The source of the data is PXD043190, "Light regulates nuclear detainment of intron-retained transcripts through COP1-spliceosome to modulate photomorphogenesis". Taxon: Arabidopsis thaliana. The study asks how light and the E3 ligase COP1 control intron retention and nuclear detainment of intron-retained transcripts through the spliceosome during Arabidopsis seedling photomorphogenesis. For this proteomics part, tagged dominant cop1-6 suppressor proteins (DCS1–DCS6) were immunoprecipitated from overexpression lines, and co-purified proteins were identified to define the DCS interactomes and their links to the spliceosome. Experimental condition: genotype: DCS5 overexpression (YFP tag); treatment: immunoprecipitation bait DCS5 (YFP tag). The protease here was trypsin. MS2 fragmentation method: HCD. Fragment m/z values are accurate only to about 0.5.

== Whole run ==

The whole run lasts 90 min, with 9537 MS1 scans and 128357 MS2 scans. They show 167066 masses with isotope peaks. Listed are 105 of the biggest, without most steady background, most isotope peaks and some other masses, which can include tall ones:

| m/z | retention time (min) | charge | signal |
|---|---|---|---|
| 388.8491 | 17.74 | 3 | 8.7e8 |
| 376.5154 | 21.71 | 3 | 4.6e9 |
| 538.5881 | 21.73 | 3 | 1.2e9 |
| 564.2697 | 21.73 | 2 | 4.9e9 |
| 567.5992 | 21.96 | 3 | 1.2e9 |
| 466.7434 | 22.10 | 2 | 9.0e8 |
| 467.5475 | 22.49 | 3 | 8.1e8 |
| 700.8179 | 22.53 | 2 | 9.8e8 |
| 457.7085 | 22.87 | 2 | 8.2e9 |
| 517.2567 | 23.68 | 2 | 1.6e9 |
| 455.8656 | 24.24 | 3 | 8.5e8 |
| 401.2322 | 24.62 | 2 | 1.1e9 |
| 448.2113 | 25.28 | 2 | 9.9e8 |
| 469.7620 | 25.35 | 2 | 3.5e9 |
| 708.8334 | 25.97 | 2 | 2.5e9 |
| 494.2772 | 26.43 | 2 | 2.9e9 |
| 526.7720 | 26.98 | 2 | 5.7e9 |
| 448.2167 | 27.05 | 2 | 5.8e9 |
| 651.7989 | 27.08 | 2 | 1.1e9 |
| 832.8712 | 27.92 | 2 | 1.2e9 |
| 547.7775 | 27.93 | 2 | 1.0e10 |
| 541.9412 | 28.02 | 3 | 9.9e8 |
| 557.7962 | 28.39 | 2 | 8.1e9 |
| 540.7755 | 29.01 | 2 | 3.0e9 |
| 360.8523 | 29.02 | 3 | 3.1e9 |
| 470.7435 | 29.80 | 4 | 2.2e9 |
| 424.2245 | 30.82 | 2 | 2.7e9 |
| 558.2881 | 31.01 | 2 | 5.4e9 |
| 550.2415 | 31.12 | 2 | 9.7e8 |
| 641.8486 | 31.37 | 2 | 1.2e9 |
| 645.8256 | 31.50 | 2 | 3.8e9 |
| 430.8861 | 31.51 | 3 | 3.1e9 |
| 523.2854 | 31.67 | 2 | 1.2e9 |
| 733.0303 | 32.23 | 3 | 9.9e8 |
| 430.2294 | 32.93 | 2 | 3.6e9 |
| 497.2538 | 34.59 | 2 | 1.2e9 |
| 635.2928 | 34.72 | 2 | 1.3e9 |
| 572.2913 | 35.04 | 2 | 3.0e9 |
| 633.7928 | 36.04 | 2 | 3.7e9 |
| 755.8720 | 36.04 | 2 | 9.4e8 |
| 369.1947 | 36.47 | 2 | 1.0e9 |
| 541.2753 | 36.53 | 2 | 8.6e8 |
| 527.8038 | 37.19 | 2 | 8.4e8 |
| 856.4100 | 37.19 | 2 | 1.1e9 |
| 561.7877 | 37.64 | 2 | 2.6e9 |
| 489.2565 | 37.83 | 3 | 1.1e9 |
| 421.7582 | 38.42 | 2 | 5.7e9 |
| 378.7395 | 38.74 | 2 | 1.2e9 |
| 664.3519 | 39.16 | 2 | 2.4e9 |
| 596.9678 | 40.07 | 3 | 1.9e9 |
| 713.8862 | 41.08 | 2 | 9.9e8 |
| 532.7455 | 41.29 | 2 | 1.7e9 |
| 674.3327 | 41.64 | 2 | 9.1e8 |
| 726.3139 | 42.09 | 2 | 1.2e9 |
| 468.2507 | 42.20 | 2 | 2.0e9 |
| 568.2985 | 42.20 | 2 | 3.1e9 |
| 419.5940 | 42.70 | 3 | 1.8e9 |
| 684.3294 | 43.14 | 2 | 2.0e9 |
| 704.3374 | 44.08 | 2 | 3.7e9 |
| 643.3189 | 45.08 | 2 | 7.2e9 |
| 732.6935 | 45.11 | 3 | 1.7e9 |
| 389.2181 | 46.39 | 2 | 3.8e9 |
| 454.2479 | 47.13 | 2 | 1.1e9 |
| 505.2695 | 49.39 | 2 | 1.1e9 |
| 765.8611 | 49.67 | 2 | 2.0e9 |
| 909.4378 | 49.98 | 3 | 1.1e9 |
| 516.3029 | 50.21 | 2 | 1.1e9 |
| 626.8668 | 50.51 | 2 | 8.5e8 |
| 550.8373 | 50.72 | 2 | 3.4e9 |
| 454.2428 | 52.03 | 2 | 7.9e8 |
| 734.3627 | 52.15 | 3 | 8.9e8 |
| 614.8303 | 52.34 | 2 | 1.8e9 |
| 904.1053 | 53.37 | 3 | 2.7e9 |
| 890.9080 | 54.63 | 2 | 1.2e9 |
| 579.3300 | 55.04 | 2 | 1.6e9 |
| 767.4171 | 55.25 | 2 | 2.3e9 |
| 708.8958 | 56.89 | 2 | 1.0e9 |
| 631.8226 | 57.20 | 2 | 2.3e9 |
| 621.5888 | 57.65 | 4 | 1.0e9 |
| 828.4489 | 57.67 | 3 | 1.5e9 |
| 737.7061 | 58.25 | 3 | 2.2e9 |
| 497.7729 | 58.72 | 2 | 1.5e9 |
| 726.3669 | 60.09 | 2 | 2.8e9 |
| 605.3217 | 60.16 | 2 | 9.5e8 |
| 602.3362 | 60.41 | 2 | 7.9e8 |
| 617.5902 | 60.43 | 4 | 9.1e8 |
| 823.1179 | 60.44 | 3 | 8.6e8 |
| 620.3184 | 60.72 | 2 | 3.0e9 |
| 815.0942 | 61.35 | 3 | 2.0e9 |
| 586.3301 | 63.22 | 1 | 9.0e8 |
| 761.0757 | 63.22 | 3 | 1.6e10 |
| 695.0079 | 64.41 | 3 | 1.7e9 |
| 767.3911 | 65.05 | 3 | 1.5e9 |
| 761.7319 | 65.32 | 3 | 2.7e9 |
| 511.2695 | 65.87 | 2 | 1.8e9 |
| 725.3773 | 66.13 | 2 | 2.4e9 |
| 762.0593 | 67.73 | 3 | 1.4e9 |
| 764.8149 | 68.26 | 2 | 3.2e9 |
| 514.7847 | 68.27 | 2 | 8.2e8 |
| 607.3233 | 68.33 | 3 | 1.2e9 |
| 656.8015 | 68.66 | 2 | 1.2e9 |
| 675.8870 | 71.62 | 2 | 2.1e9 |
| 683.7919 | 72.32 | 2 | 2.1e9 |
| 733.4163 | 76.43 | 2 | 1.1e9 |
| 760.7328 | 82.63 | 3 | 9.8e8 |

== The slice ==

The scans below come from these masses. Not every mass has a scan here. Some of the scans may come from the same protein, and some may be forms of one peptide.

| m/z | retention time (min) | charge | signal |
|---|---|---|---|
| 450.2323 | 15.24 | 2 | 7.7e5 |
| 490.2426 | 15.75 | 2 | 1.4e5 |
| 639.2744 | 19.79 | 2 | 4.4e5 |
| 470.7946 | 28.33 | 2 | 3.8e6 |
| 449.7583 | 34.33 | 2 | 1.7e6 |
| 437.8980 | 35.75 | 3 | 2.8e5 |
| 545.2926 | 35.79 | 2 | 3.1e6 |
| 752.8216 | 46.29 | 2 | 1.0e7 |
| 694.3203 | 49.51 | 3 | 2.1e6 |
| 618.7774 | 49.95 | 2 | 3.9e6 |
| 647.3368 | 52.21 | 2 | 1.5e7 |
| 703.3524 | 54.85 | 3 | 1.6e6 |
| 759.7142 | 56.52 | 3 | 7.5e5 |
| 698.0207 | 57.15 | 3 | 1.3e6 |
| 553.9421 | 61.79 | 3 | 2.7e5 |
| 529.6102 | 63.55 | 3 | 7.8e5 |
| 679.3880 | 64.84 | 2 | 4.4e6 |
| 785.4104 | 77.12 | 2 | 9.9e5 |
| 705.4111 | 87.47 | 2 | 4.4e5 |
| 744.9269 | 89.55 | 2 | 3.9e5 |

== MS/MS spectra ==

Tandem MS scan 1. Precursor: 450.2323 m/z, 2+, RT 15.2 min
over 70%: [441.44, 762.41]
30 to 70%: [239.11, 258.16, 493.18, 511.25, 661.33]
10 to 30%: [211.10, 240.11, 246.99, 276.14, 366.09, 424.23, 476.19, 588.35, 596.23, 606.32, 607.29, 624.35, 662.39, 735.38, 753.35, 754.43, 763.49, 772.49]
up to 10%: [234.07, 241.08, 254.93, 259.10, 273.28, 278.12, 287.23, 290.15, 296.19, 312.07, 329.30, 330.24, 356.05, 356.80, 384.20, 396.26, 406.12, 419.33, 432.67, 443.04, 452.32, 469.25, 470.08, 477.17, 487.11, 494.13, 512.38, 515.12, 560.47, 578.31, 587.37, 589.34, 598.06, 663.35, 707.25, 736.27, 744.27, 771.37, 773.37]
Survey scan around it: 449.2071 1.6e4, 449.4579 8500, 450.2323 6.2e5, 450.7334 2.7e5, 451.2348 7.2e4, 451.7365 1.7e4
Interpretation: HTGQSLEK
Assignment confidence: 0.99
Protein: ATP-dependent Clp protease proteolytic subunit 5, chloroplastic (CLPP5, Q9S834)
What each peak is:
211.10 a2
239.11 b2
258.16 y2-18
276.14 y2
278.12 b3-18
296.19 b3
406.12 b4-18
424.23 b4
441.44 p-18^2
476.19 y4
477.17 y4 M+1
493.18 b5-18
511.25 b5
512.38 b5 M+1
587.37 y5-17
606.32 b6-18
624.35 b6
661.33 y6
662.39 y6 M+1
735.38 b7-18
753.35 b7
762.41 y7
763.49 y7 M+1

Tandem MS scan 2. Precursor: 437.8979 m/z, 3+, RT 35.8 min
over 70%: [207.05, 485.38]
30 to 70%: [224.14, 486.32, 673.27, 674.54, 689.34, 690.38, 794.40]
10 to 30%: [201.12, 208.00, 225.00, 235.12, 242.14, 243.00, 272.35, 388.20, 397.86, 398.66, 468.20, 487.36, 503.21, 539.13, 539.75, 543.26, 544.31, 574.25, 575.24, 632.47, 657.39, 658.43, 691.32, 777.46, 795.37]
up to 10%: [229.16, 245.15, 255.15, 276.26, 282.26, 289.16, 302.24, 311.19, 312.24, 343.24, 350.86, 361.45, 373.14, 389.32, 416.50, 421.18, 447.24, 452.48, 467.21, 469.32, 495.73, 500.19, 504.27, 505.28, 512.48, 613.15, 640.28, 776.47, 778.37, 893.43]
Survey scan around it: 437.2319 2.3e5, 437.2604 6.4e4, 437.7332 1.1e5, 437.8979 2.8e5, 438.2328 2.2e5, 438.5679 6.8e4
Interpretation: SFSPVHNGPLTR
Assignment confidence: 0.99
Protein: SWI/SNF complex subunit SWI3D (SWI3D, Q8VY05)
What each peak is:
207.05 a2
235.12 b2
272.35 y5^2
276.26 y2
397.86 y7^2
447.24 y8^2
486.32 y4
487.36 y4 M+1
495.73 y9^2
500.19 b5-18
539.75 y10^2
543.26 y5
657.39 y6
658.43 y6 M+1
776.47 y7-18
794.40 y7
795.37 y7 M+1
893.43 y8

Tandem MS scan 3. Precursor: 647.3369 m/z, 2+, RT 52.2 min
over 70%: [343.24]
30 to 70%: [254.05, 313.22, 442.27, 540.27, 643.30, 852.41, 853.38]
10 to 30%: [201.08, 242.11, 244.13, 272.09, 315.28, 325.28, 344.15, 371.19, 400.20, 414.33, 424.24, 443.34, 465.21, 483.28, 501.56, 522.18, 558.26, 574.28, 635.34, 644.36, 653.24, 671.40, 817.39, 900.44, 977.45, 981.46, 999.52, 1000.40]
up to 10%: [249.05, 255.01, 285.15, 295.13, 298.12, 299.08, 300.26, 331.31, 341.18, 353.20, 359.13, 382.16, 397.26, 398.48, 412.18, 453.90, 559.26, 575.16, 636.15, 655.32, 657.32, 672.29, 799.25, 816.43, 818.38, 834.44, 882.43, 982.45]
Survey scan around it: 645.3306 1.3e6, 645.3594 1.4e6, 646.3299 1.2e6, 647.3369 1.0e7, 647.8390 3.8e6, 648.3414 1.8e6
Interpretation: VTAAVPSGASTGIY
Assignment confidence: 0.75
Competing matches: other 0.25
Protein: Bifunctional enolase 2/transcriptional activator (ENO2, P25696), if the peptide is right
What each peak is:
201.08 b2
244.13 a3
272.09 b3
295.13 y2
315.28 a4
325.28 b4-18
343.24 b4
414.33 a5
424.24 b5-18
442.27 b5
443.34 b5 M+1
540.27 y5
834.44 y9-18
852.41 y9
853.38 y9 M+1
981.46 b12-18
982.45 b12-18 M+1
999.52 b12

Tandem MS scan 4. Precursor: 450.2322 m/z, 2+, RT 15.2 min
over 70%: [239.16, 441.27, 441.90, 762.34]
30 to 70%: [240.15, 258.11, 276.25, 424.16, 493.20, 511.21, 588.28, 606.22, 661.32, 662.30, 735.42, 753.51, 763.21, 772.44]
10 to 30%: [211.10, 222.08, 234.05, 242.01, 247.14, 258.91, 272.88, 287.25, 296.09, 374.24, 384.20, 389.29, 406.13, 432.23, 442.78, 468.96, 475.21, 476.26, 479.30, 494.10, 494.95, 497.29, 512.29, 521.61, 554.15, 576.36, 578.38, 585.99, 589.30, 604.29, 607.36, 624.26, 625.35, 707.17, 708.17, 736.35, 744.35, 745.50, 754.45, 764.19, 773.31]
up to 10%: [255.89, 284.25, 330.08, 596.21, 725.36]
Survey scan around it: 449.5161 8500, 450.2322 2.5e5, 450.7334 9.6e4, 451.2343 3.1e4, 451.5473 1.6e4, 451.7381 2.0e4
Same precursor as scan 1 and at about the same time. Shared peaks include that scan's b3, b4, b5, b6, y2, y4, y6 and y7.
Interpretation: HTGQSLEK
Assignment confidence: 0.99
Protein: ATP-dependent Clp protease proteolytic subunit 5, chloroplastic (CLPP5, Q9S834)
What each peak is:
211.10 a2
239.16 b2
276.25 y2
296.09 b3
389.29 y3
406.13 b4-18
424.16 b4
441.27 p-18^2
476.26 y4
493.20 b5-18
494.10 b5-18 M+1
511.21 b5
512.29 b5 M+1
604.29 y5
624.26 b6
661.32 y6
662.30 y6 M+1
744.35 y7-18
762.34 y7
763.21 y7 M+1

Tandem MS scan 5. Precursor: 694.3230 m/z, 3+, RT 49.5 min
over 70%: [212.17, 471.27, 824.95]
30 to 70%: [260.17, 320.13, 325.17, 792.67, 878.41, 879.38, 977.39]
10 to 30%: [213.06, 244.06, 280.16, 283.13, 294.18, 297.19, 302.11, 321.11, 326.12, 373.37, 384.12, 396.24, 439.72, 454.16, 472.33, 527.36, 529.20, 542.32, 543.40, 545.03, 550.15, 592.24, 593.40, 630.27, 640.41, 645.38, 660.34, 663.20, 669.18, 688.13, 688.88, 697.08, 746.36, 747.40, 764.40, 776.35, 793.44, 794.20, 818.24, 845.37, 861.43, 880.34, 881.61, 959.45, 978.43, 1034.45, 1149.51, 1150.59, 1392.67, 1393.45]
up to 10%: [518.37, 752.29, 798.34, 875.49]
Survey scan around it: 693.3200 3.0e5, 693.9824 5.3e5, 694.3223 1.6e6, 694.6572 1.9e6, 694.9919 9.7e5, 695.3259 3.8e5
Interpretation: KYGQDATNVGDEGGFAPNIQ
Assignment confidence: 0.99
Protein: Bifunctional enolase 2/transcriptional activator (ENO2, P25696)
What each peak is:
260.17 y2
439.72 b8^2
471.27 y4
472.33 y4 M+1
542.32 y5
592.24 b5
645.38 b6-18
663.20 b6
697.08 b14^2
746.36 y7
764.40 b7
845.37 b17-18^2
878.41 b8
879.38 b8 M+1
977.39 b9
978.43 b9 M+1
1034.45 b10
1149.51 b11
1392.67 b14

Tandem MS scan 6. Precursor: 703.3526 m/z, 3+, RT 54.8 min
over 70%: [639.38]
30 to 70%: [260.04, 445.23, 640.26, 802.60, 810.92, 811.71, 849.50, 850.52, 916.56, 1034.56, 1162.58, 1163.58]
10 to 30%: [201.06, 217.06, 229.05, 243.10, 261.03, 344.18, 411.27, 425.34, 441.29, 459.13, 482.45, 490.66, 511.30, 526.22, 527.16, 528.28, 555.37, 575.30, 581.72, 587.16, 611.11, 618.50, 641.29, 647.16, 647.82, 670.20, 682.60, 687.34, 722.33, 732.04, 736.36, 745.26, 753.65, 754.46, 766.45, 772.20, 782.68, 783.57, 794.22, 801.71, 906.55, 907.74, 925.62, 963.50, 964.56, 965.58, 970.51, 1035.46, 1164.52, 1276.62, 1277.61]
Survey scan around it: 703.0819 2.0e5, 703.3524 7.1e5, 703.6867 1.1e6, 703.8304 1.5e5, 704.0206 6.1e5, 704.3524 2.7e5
Interpretation: IM[+15.9949]IHQPLGGAQGGQTDIDIQ
Assignment confidence: 0.99
Protein: ATP-dependent Clp protease proteolytic subunit 5, chloroplastic (CLPP5, Q9S834)
What each peak is:
243.10 b2-18 or y2-17
260.04 y2
425.34 b7^2
482.45 b9^2
511.30 b4
581.72 b11^2
639.38 b5
640.26 b5 M+1
687.34 y6-17
736.36 b6
753.65 b15^2
810.92 b16^2
849.50 b7
850.52 b7 M+1
906.55 b8
963.50 b9
1034.56 b10
1035.46 b10 M+1
1162.58 b11
1163.58 b11 M+1
1276.62 b13
1277.61 b13 M+1

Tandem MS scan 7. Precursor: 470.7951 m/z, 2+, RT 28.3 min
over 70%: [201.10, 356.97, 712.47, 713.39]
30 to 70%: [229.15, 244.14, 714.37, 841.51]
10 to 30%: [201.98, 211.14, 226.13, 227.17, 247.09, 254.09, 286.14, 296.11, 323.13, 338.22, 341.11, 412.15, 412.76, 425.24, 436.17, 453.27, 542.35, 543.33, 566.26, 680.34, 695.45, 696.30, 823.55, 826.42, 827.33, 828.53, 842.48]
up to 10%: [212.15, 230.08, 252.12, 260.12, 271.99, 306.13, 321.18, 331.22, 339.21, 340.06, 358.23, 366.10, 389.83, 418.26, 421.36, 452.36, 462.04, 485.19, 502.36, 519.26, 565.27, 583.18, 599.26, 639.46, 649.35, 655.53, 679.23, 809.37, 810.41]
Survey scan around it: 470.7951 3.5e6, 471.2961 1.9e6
Interpretation: VEGLGKPLK
Assignment confidence: 0.90
Protein: Protein REDUCED CHLOROPLAST COVERAGE 1 (REC1, F4HS99)
What each peak is:
201.10 a2
211.14 b2-18
229.15 b2
260.12 y2
286.14 b3
356.97 y7^2
421.36 y8^2
542.35 y5
543.33 y5 M+1
566.26 b6-18
655.53 y6
695.45 y7-17
712.47 y7
841.51 y8
842.48 y8 M+1

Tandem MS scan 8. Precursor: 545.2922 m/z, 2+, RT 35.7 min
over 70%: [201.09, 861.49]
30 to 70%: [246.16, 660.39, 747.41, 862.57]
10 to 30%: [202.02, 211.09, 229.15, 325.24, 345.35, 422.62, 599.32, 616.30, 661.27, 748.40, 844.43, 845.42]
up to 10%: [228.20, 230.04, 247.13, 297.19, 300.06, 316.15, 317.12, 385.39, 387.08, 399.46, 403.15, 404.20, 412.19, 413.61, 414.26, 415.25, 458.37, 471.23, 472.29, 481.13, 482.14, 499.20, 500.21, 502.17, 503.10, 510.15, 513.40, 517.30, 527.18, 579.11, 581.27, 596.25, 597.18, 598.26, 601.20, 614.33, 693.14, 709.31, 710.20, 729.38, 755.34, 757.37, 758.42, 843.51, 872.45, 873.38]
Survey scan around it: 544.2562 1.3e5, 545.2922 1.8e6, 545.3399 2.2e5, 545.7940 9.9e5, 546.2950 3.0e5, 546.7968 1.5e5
Interpretation: EVNSDSLVVK
Assignment confidence: 0.99
Protein: 2-C-methyl-D-erythritol 4-phosphate cytidylyltransferase, chloroplastic (ISPD, P69834)
What each peak is:
201.09 a2
211.09 b2-18
228.20 y2-18
229.15 b2
246.16 y2
325.24 b3-18
345.35 y3
412.19 b4-18
458.37 y4
527.18 b5-18
614.33 b6-18
660.39 y6
661.27 y6 M+1
729.38 y7-18
747.41 y7
748.40 y7 M+1
843.51 y8-18
844.43 b8
845.42 b8 M+1
861.49 y8
862.57 y8 M+1

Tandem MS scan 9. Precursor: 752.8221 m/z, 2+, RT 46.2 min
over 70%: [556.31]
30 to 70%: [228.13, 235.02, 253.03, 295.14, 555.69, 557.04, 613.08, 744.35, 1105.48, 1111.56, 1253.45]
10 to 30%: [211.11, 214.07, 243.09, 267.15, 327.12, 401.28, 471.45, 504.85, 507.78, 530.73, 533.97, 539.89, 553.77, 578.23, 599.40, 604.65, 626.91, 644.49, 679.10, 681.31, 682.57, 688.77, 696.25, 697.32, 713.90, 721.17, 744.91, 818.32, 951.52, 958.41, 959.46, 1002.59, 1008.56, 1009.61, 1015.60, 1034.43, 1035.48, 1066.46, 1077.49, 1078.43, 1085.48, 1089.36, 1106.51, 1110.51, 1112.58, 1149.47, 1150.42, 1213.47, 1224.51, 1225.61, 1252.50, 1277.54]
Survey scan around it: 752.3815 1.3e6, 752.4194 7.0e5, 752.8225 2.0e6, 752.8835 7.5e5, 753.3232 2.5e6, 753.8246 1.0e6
Interpretation: INQDTDRDFFM[+15.9949]S
Assignment confidence: 0.99
Protein: ATP-dependent Clp protease proteolytic subunit 5, chloroplastic (CLPP5, Q9S834)
What each peak is:
211.11 b2-17
228.13 b2
235.02 y2-18
253.03 y2
626.91 b10^2
696.25 y11^2
818.32 y6
958.41 b8
1034.43 y8
1077.49 a9
1105.48 b9
1106.51 b9 M+1
1149.47 y9
1224.51 a10
1252.50 b10
1277.54 y10

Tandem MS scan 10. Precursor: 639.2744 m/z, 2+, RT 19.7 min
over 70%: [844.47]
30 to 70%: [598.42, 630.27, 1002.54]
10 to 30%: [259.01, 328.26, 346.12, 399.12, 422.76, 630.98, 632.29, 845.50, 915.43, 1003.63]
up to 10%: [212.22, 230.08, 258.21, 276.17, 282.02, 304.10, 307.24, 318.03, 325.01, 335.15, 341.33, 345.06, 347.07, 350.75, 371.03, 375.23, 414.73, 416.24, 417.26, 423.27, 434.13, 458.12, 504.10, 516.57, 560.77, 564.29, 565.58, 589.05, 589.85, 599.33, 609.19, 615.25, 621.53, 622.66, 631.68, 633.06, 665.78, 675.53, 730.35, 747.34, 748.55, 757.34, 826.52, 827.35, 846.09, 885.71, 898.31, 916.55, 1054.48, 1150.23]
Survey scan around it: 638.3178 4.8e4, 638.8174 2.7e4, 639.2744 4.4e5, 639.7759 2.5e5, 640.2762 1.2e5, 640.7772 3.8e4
Interpretation: QM[+15.9949]SAPDQEAER
Assignment confidence: 0.99
Protein: Eukaryotic translation initiation factor isoform 4G-1 (EIF(ISO)4G1, Q93ZT6)
What each peak is:
258.21 b2-18
259.01 b2-17
276.17 b2
304.10 y2
346.12 b3-17
375.23 y3
416.24 b4-18
417.26 b4-17
422.76 y7^2
434.13 b4
615.25 y5-17
630.27 p-18^2
632.29 y5
747.34 y6
826.52 y7-18
844.47 y7
845.50 y7 M+1
915.43 y8
916.55 y8 M+1
1002.54 y9
1003.63 y9 M+1

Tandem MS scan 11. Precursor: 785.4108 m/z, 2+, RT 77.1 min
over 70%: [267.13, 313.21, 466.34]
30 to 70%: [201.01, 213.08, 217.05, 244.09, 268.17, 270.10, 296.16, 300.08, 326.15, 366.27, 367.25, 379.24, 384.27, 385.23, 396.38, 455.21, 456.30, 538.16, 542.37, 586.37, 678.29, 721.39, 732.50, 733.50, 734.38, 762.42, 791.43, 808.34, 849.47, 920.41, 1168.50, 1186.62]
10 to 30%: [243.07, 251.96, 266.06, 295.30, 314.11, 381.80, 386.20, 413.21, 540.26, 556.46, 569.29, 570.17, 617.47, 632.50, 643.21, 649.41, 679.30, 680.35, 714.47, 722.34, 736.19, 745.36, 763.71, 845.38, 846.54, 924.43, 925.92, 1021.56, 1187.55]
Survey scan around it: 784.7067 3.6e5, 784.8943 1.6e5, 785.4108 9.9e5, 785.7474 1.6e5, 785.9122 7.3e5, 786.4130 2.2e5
Interpretation: QALAPPALSPDLETF
Assignment confidence: 0.99
Protein: Pyruvate, phosphate dikinase 1, chloroplastic (PPDK, O23404)
What each peak is:
267.13 y2
295.30 b3-18
296.16 b3-17
313.21 b3
366.27 b4-18
367.25 b4-17
384.27 b4
649.41 b7
721.39 y6
745.36 b8-17
762.42 b8
808.34 y7
849.47 b9
1186.62 y11
1187.55 y11 M+1

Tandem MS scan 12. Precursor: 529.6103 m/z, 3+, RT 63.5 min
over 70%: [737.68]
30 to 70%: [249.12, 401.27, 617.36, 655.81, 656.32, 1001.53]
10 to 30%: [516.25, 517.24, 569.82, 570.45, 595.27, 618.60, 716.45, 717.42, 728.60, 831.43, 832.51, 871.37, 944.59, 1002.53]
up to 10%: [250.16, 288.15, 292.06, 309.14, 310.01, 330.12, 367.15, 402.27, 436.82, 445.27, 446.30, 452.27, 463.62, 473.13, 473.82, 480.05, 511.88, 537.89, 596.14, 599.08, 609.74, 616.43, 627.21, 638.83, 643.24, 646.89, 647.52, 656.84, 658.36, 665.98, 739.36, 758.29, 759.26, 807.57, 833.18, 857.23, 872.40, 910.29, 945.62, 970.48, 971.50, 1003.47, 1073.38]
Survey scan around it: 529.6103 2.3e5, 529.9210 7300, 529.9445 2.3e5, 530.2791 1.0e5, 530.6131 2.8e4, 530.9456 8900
Interpretation: LYGDHGLDVTDLIR
Assignment confidence: 0.99
Protein: hypothetical protein (AT9943_LOCUS19176, A0A7G2FEQ1)
What each peak is:
249.12 a2
288.15 y2
309.14 y5^2
401.27 y3
402.27 y3 M+1
473.13 y8^2
516.25 y4
517.24 y4 M+1
569.82 y10^2
617.36 y5
627.21 y11^2
643.24 b6
656.32 y12^2
716.45 y6
737.68 y13^2
831.43 y7
832.51 y7 M+1
871.37 b8
872.40 b8 M+1
944.59 y8
945.62 y8 M+1
970.48 b9
1001.53 y9
1002.53 y9 M+1

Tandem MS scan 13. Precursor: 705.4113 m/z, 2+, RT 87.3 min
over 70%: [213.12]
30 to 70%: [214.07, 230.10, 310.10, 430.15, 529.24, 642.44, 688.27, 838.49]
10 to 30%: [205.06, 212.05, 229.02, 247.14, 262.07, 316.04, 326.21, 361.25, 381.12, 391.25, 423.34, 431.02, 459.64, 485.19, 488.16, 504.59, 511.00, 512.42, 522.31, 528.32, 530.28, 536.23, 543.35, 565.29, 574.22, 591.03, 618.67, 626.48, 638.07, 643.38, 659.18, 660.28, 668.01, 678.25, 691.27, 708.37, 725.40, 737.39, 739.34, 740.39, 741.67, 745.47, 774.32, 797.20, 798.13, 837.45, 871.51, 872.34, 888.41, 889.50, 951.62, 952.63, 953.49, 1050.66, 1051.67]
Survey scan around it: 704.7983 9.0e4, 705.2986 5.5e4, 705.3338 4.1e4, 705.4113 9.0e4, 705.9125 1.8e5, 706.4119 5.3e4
Interpretation: IVLPVPAFNVINGG
Assignment confidence: 0.99
Protein: Bifunctional enolase 2/transcriptional activator (ENO2, P25696)
What each peak is:
213.12 b2
229.02 y3-18
230.10 y3-17
247.14 y3
326.21 b3
423.34 b4
522.31 b5
837.45 b8
888.41 y9
951.62 b9
952.63 b9 M+1
1050.66 b10

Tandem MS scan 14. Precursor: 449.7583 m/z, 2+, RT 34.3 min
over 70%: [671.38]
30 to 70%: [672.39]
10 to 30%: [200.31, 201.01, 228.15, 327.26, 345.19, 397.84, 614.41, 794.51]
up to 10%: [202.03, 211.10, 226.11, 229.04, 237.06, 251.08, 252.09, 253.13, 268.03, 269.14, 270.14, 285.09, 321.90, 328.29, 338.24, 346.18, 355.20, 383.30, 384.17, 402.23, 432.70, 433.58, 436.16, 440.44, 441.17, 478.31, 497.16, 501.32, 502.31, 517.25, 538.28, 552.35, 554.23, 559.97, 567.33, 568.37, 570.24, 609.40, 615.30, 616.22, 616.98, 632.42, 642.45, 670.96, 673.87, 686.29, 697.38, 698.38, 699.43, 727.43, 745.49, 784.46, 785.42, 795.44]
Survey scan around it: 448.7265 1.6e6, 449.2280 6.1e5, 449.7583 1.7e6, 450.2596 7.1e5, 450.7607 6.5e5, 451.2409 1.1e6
Interpretation: NLGLRPGAT
Assignment confidence: 0.99
Protein: Eukaryotic translation initiation factor isoform 4G-1 (EIF(ISO)4G1, Q93ZT6)
What each peak is:
211.10 b2-17
228.15 b2
268.03 b3-17
285.09 b3
327.26 y4-18 or y7-18^2
345.19 y4
501.32 y5
614.41 y6
615.30 y6 M+1
671.38 y7
672.39 y7 M+1
784.46 y8
785.42 y8 M+1

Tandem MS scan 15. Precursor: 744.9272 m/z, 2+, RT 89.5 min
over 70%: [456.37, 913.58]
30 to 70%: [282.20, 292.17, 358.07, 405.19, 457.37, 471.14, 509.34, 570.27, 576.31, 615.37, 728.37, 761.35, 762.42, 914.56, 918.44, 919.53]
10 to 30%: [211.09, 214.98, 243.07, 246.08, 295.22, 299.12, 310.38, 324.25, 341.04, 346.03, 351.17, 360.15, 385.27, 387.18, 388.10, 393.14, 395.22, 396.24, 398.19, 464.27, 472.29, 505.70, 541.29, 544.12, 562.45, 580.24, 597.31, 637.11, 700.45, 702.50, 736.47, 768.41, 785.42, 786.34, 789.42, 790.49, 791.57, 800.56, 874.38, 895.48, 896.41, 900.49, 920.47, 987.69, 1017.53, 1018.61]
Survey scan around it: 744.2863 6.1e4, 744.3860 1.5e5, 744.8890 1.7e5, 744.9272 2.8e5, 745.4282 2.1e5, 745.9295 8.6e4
Interpretation: QYIPLLGQPIALY
Assignment confidence: 0.99
Protein: 2-C-methyl-D-erythritol 4-phosphate cytidylyltransferase, chloroplastic (ISPD, P69834)
What each peak is:
292.17 b2
295.22 y2
387.18 b3-18
388.10 b3-17
405.19 b3
576.31 y5
597.31 b5-18
615.37 b5
700.45 a6
728.37 b6
761.35 y7
768.41 b7-17
785.42 b7
874.38 y8
895.48 b8-18
913.58 b8
914.56 b8 M+1
987.69 y9

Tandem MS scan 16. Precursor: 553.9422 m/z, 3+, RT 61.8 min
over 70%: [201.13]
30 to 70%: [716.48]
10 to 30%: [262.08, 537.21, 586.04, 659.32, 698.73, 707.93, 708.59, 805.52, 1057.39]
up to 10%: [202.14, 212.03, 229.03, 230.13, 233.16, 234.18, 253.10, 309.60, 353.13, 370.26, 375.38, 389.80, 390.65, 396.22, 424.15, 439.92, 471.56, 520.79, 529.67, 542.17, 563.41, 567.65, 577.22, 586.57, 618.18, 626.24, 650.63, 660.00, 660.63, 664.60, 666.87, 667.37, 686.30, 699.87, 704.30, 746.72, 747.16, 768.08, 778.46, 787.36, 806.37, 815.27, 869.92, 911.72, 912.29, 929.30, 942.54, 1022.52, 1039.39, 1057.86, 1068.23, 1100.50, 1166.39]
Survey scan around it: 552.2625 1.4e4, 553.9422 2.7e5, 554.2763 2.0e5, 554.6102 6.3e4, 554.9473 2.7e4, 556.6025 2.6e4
Interpretation: DLNFIDHTSNIGWK
Assignment confidence: 0.99
Protein: hypothetical protein (AT9943_LOCUS19176, A0A7G2FEQ1) (or a close relative)
What each peak is:
201.13 a2
229.03 b2
586.04 y10^2
659.32 y11^2
704.30 y6
716.48 y12^2
805.52 y7
806.37 y7 M+1
942.54 y8
1057.39 y9

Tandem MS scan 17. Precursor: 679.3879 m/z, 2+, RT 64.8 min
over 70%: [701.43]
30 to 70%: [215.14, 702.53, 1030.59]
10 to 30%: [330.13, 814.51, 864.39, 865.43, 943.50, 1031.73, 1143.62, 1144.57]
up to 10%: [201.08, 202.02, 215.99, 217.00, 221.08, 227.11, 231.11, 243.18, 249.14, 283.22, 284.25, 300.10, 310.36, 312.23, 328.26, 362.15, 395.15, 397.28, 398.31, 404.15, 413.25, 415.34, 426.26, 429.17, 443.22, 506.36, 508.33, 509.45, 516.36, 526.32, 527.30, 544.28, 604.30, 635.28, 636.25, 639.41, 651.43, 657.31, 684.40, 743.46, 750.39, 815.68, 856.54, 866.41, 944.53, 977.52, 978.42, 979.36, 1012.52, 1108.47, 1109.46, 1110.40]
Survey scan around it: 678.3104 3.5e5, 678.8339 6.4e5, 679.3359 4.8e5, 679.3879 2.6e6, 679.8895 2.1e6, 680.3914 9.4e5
Interpretation: TLLSELPSLQTR
Assignment confidence: 0.99
Protein: Sorting nexin 2A (SNX2A, Q8L5Z7)
What each peak is:
215.14 b2
310.36 b3-18
328.26 b3
397.28 b4-18
404.15 y3
415.34 b4
516.36 a5
526.32 b5-18
527.30 b5-18 M+1
544.28 b5
604.30 y5
639.41 b6-18
657.31 b6
684.40 y6-17
701.43 y6
702.53 y6 M+1
814.51 y7
815.68 y7 M+1
943.50 y8
944.53 y8 M+1
1012.52 y9-18
1030.59 y9
1031.73 y9 M+1
1143.62 y10
1144.57 y10 M+1

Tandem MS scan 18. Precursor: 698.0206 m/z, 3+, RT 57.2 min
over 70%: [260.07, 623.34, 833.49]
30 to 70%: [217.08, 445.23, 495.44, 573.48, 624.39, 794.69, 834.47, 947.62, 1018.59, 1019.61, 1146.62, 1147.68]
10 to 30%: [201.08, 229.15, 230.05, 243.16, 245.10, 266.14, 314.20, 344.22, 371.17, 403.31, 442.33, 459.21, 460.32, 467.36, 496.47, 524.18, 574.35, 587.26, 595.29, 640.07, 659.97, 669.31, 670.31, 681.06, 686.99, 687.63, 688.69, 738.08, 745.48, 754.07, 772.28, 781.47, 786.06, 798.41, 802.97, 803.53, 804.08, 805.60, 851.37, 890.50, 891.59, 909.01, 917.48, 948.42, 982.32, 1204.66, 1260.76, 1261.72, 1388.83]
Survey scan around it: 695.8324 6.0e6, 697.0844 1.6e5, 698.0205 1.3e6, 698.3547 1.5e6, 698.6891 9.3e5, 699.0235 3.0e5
Relative to scan 6, this peptide measures about 16.00 Da lighter. The peaks in common include scan 6's y2. Shifted by that mass: that scan's b4 to 495.44, b5 to 623.34, b7 to 833.49, b8 to 890.50, b9 to 947.62.
Interpretation: IMIHQPLGGAQGGQTDIDIQ
Assignment confidence: 0.99
Protein: ATP-dependent Clp protease proteolytic subunit 5, chloroplastic (CLPP5, Q9S834)
What each peak is:
217.08 a2
243.16 y2-17
245.10 b2
260.07 y2
495.44 b4
623.34 b5
745.48 b15^2
802.97 b16^2
833.49 b7
834.47 b7 M+1
890.50 b8
891.59 b8 M+1
947.62 b9
1018.59 b10
1146.62 b11
1147.68 b11 M+1
1260.76 b13
1261.72 b13 M+1
1388.83 b14

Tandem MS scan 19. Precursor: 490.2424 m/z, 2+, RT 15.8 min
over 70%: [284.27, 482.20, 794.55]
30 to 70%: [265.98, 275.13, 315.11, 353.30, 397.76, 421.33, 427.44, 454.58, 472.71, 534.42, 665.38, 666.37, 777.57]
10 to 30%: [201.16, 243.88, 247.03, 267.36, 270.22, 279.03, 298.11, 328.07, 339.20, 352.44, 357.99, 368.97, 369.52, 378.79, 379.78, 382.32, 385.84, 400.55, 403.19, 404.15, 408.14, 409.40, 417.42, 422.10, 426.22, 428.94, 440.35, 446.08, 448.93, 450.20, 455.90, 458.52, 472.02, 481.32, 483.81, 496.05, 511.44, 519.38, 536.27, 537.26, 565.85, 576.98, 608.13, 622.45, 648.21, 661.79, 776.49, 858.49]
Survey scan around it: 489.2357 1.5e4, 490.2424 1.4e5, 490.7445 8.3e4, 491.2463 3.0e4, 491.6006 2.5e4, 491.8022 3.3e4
Interpretation: ANEMLHHK
Assignment confidence: 0.99
Protein: ATP-dependent Clp protease proteolytic subunit 5, chloroplastic (CLPP5, Q9S834)
What each peak is:
284.27 y2
298.11 b3-17
315.11 b3
397.76 y6^2
421.33 y3
481.32 p-18^2
482.20 p-17^2
534.42 y4
665.38 y5
794.55 y6

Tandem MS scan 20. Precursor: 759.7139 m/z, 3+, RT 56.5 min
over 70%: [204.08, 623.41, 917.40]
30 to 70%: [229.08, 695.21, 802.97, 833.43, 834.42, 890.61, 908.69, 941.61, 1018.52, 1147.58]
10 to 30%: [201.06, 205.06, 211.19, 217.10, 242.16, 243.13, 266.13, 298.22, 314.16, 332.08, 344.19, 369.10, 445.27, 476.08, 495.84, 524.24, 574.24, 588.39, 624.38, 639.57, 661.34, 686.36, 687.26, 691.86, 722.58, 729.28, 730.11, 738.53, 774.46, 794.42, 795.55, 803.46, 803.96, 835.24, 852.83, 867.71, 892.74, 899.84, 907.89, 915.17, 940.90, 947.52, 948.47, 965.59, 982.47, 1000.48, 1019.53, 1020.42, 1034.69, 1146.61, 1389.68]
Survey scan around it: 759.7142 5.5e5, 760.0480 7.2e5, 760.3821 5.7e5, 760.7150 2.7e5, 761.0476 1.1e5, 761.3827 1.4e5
Against scan 18, the neutral mass is about 185.08 Da heavier. Recurring here: scan 18's b5, b7, b8, b9, b10, b11 and b16^2. Moved by the same mass: that scan's y2 to 445.27 (y4 here).
Interpretation: IMIHQPLGGAQGGQTDIDIQAN
Assignment confidence: 0.99
Protein: ATP-dependent Clp protease proteolytic subunit 5, chloroplastic (CLPP5, Q9S834)
What each peak is:
204.08 y2
217.10 a2
314.16 y3-18
332.08 y3
445.27 y4
623.41 b5
624.38 b5 M+1
695.21 b14^2
802.97 b16^2
833.43 b7
890.61 b8
907.89 b18-18^2
917.40 b18^2
947.52 b9
1000.48 b10-18 or y9-17
1018.52 b10
1019.53 b10 M+1
1146.61 b11

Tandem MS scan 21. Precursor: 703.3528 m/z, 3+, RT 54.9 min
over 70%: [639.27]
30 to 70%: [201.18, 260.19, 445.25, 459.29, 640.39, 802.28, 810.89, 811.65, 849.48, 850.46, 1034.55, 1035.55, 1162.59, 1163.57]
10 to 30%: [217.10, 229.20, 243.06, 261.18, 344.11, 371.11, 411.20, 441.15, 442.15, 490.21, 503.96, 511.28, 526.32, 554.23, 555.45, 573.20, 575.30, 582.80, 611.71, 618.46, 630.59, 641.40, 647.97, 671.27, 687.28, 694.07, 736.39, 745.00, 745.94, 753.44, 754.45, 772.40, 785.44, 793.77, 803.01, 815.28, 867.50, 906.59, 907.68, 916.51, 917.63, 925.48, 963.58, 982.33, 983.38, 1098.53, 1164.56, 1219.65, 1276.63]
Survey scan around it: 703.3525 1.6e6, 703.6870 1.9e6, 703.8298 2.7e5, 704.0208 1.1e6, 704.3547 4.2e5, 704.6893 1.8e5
The same precursor as scan 6 and at about the same time. The peaks in common include that scan's b8, b9, b10, b11, b13, b15^2, b16^2 and y2.
Interpretation: IM[+15.9949]IHQPLGGAQGGQTDIDIQ
Assignment confidence: 0.98
Protein: ATP-dependent Clp protease proteolytic subunit 5, chloroplastic (CLPP5, Q9S834)
What each peak is:
243.06 b2-18 or y2-17
260.19 y2
511.28 b4
639.27 b5 or b13^2
687.28 y6-17
694.07 b14-18^2
736.39 b6
753.44 b15^2
810.89 b16^2
849.48 b7
867.50 b17^2
906.59 b8
963.58 b9
1034.55 b10
1162.59 b11
1163.57 b11 M+1
1219.65 b12
1276.63 b13

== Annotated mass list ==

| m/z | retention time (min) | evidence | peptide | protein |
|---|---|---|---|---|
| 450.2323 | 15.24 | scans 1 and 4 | HTGQSLEK | CLPP5 |
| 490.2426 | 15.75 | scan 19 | ANEMLHHK | CLPP5 |
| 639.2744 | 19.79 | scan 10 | QM[+15.9949]SAPDQEAER | EIF(ISO)4G1 |
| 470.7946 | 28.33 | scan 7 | VEGLGKPLK | REC1 |
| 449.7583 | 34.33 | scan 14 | NLGLRPGAT | EIF(ISO)4G1 |
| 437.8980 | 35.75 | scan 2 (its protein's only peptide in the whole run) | SFSPVHNGPLTR | SWI3D (rests on one peptide) |
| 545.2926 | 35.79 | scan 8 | EVNSDSLVVK | ISPD |
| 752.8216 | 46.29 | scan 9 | INQDTDRDFFM[+15.9949]S | CLPP5 |
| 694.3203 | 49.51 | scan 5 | KYGQDATNVGDEGGFAPNIQ | ENO2 |
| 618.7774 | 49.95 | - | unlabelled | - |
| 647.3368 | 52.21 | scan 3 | VTAAVPSGASTGIY (uncertain) | ENO2, if the peptide is right |
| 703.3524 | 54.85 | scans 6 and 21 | IM[+15.9949]IHQPLGGAQGGQTDIDIQ | CLPP5 |
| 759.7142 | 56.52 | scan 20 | IMIHQPLGGAQGGQTDIDIQAN | CLPP5 |
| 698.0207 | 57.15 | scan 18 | IMIHQPLGGAQGGQTDIDIQ | CLPP5 |
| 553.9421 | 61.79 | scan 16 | DLNFIDHTSNIGWK | hypothetical protein (A0A7G2FEQ1) (or a close relative) |
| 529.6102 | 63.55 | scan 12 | LYGDHGLDVTDLIR | hypothetical protein (A0A7G2FEQ1) |
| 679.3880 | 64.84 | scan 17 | TLLSELPSLQTR | SNX2A |
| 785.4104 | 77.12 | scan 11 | QALAPPALSPDLETF | PPDK |
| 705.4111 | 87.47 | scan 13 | IVLPVPAFNVINGG | ENO2 |
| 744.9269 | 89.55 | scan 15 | QYIPLLGQPIALY | ISPD |

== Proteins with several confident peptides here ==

- Scans 1, 4, 6, 9, 18, 19, 20 and 21: 5 peptides of ATP-dependent Clp protease proteolytic subunit 5, chloroplastic (CLPP5, Q9S834). These scans cover residues 215-242 and 252-271 of its 298 residues.
- Scans 5 and 13: 2 peptides of Bifunctional enolase 2/transcriptional activator (ENO2, P25696). These scans cover residues 148-161 and 204-223 of its 444 residues. Scan 3 may belong here too.
- Scans 8 and 15: 2 peptides of 2-C-methyl-D-erythritol 4-phosphate cytidylyltransferase, chloroplastic (ISPD, P69834). These scans cover residues 99-111 and 215-224 of its 302 residues.
- Scans 10 and 14: 2 peptides of Eukaryotic translation initiation factor isoform 4G-1 (EIF(ISO)4G1, Q93ZT6). These scans cover residues 320-330 and 464-472 of its 780 residues.
- Scans 12 and 16: 2 peptides of hypothetical protein (AT9943_LOCUS19176, A0A7G2FEQ1). These scans cover residues 111-124 and 1348-1361 of its 2123 residues. 1 of the peptides could also come from a close relative.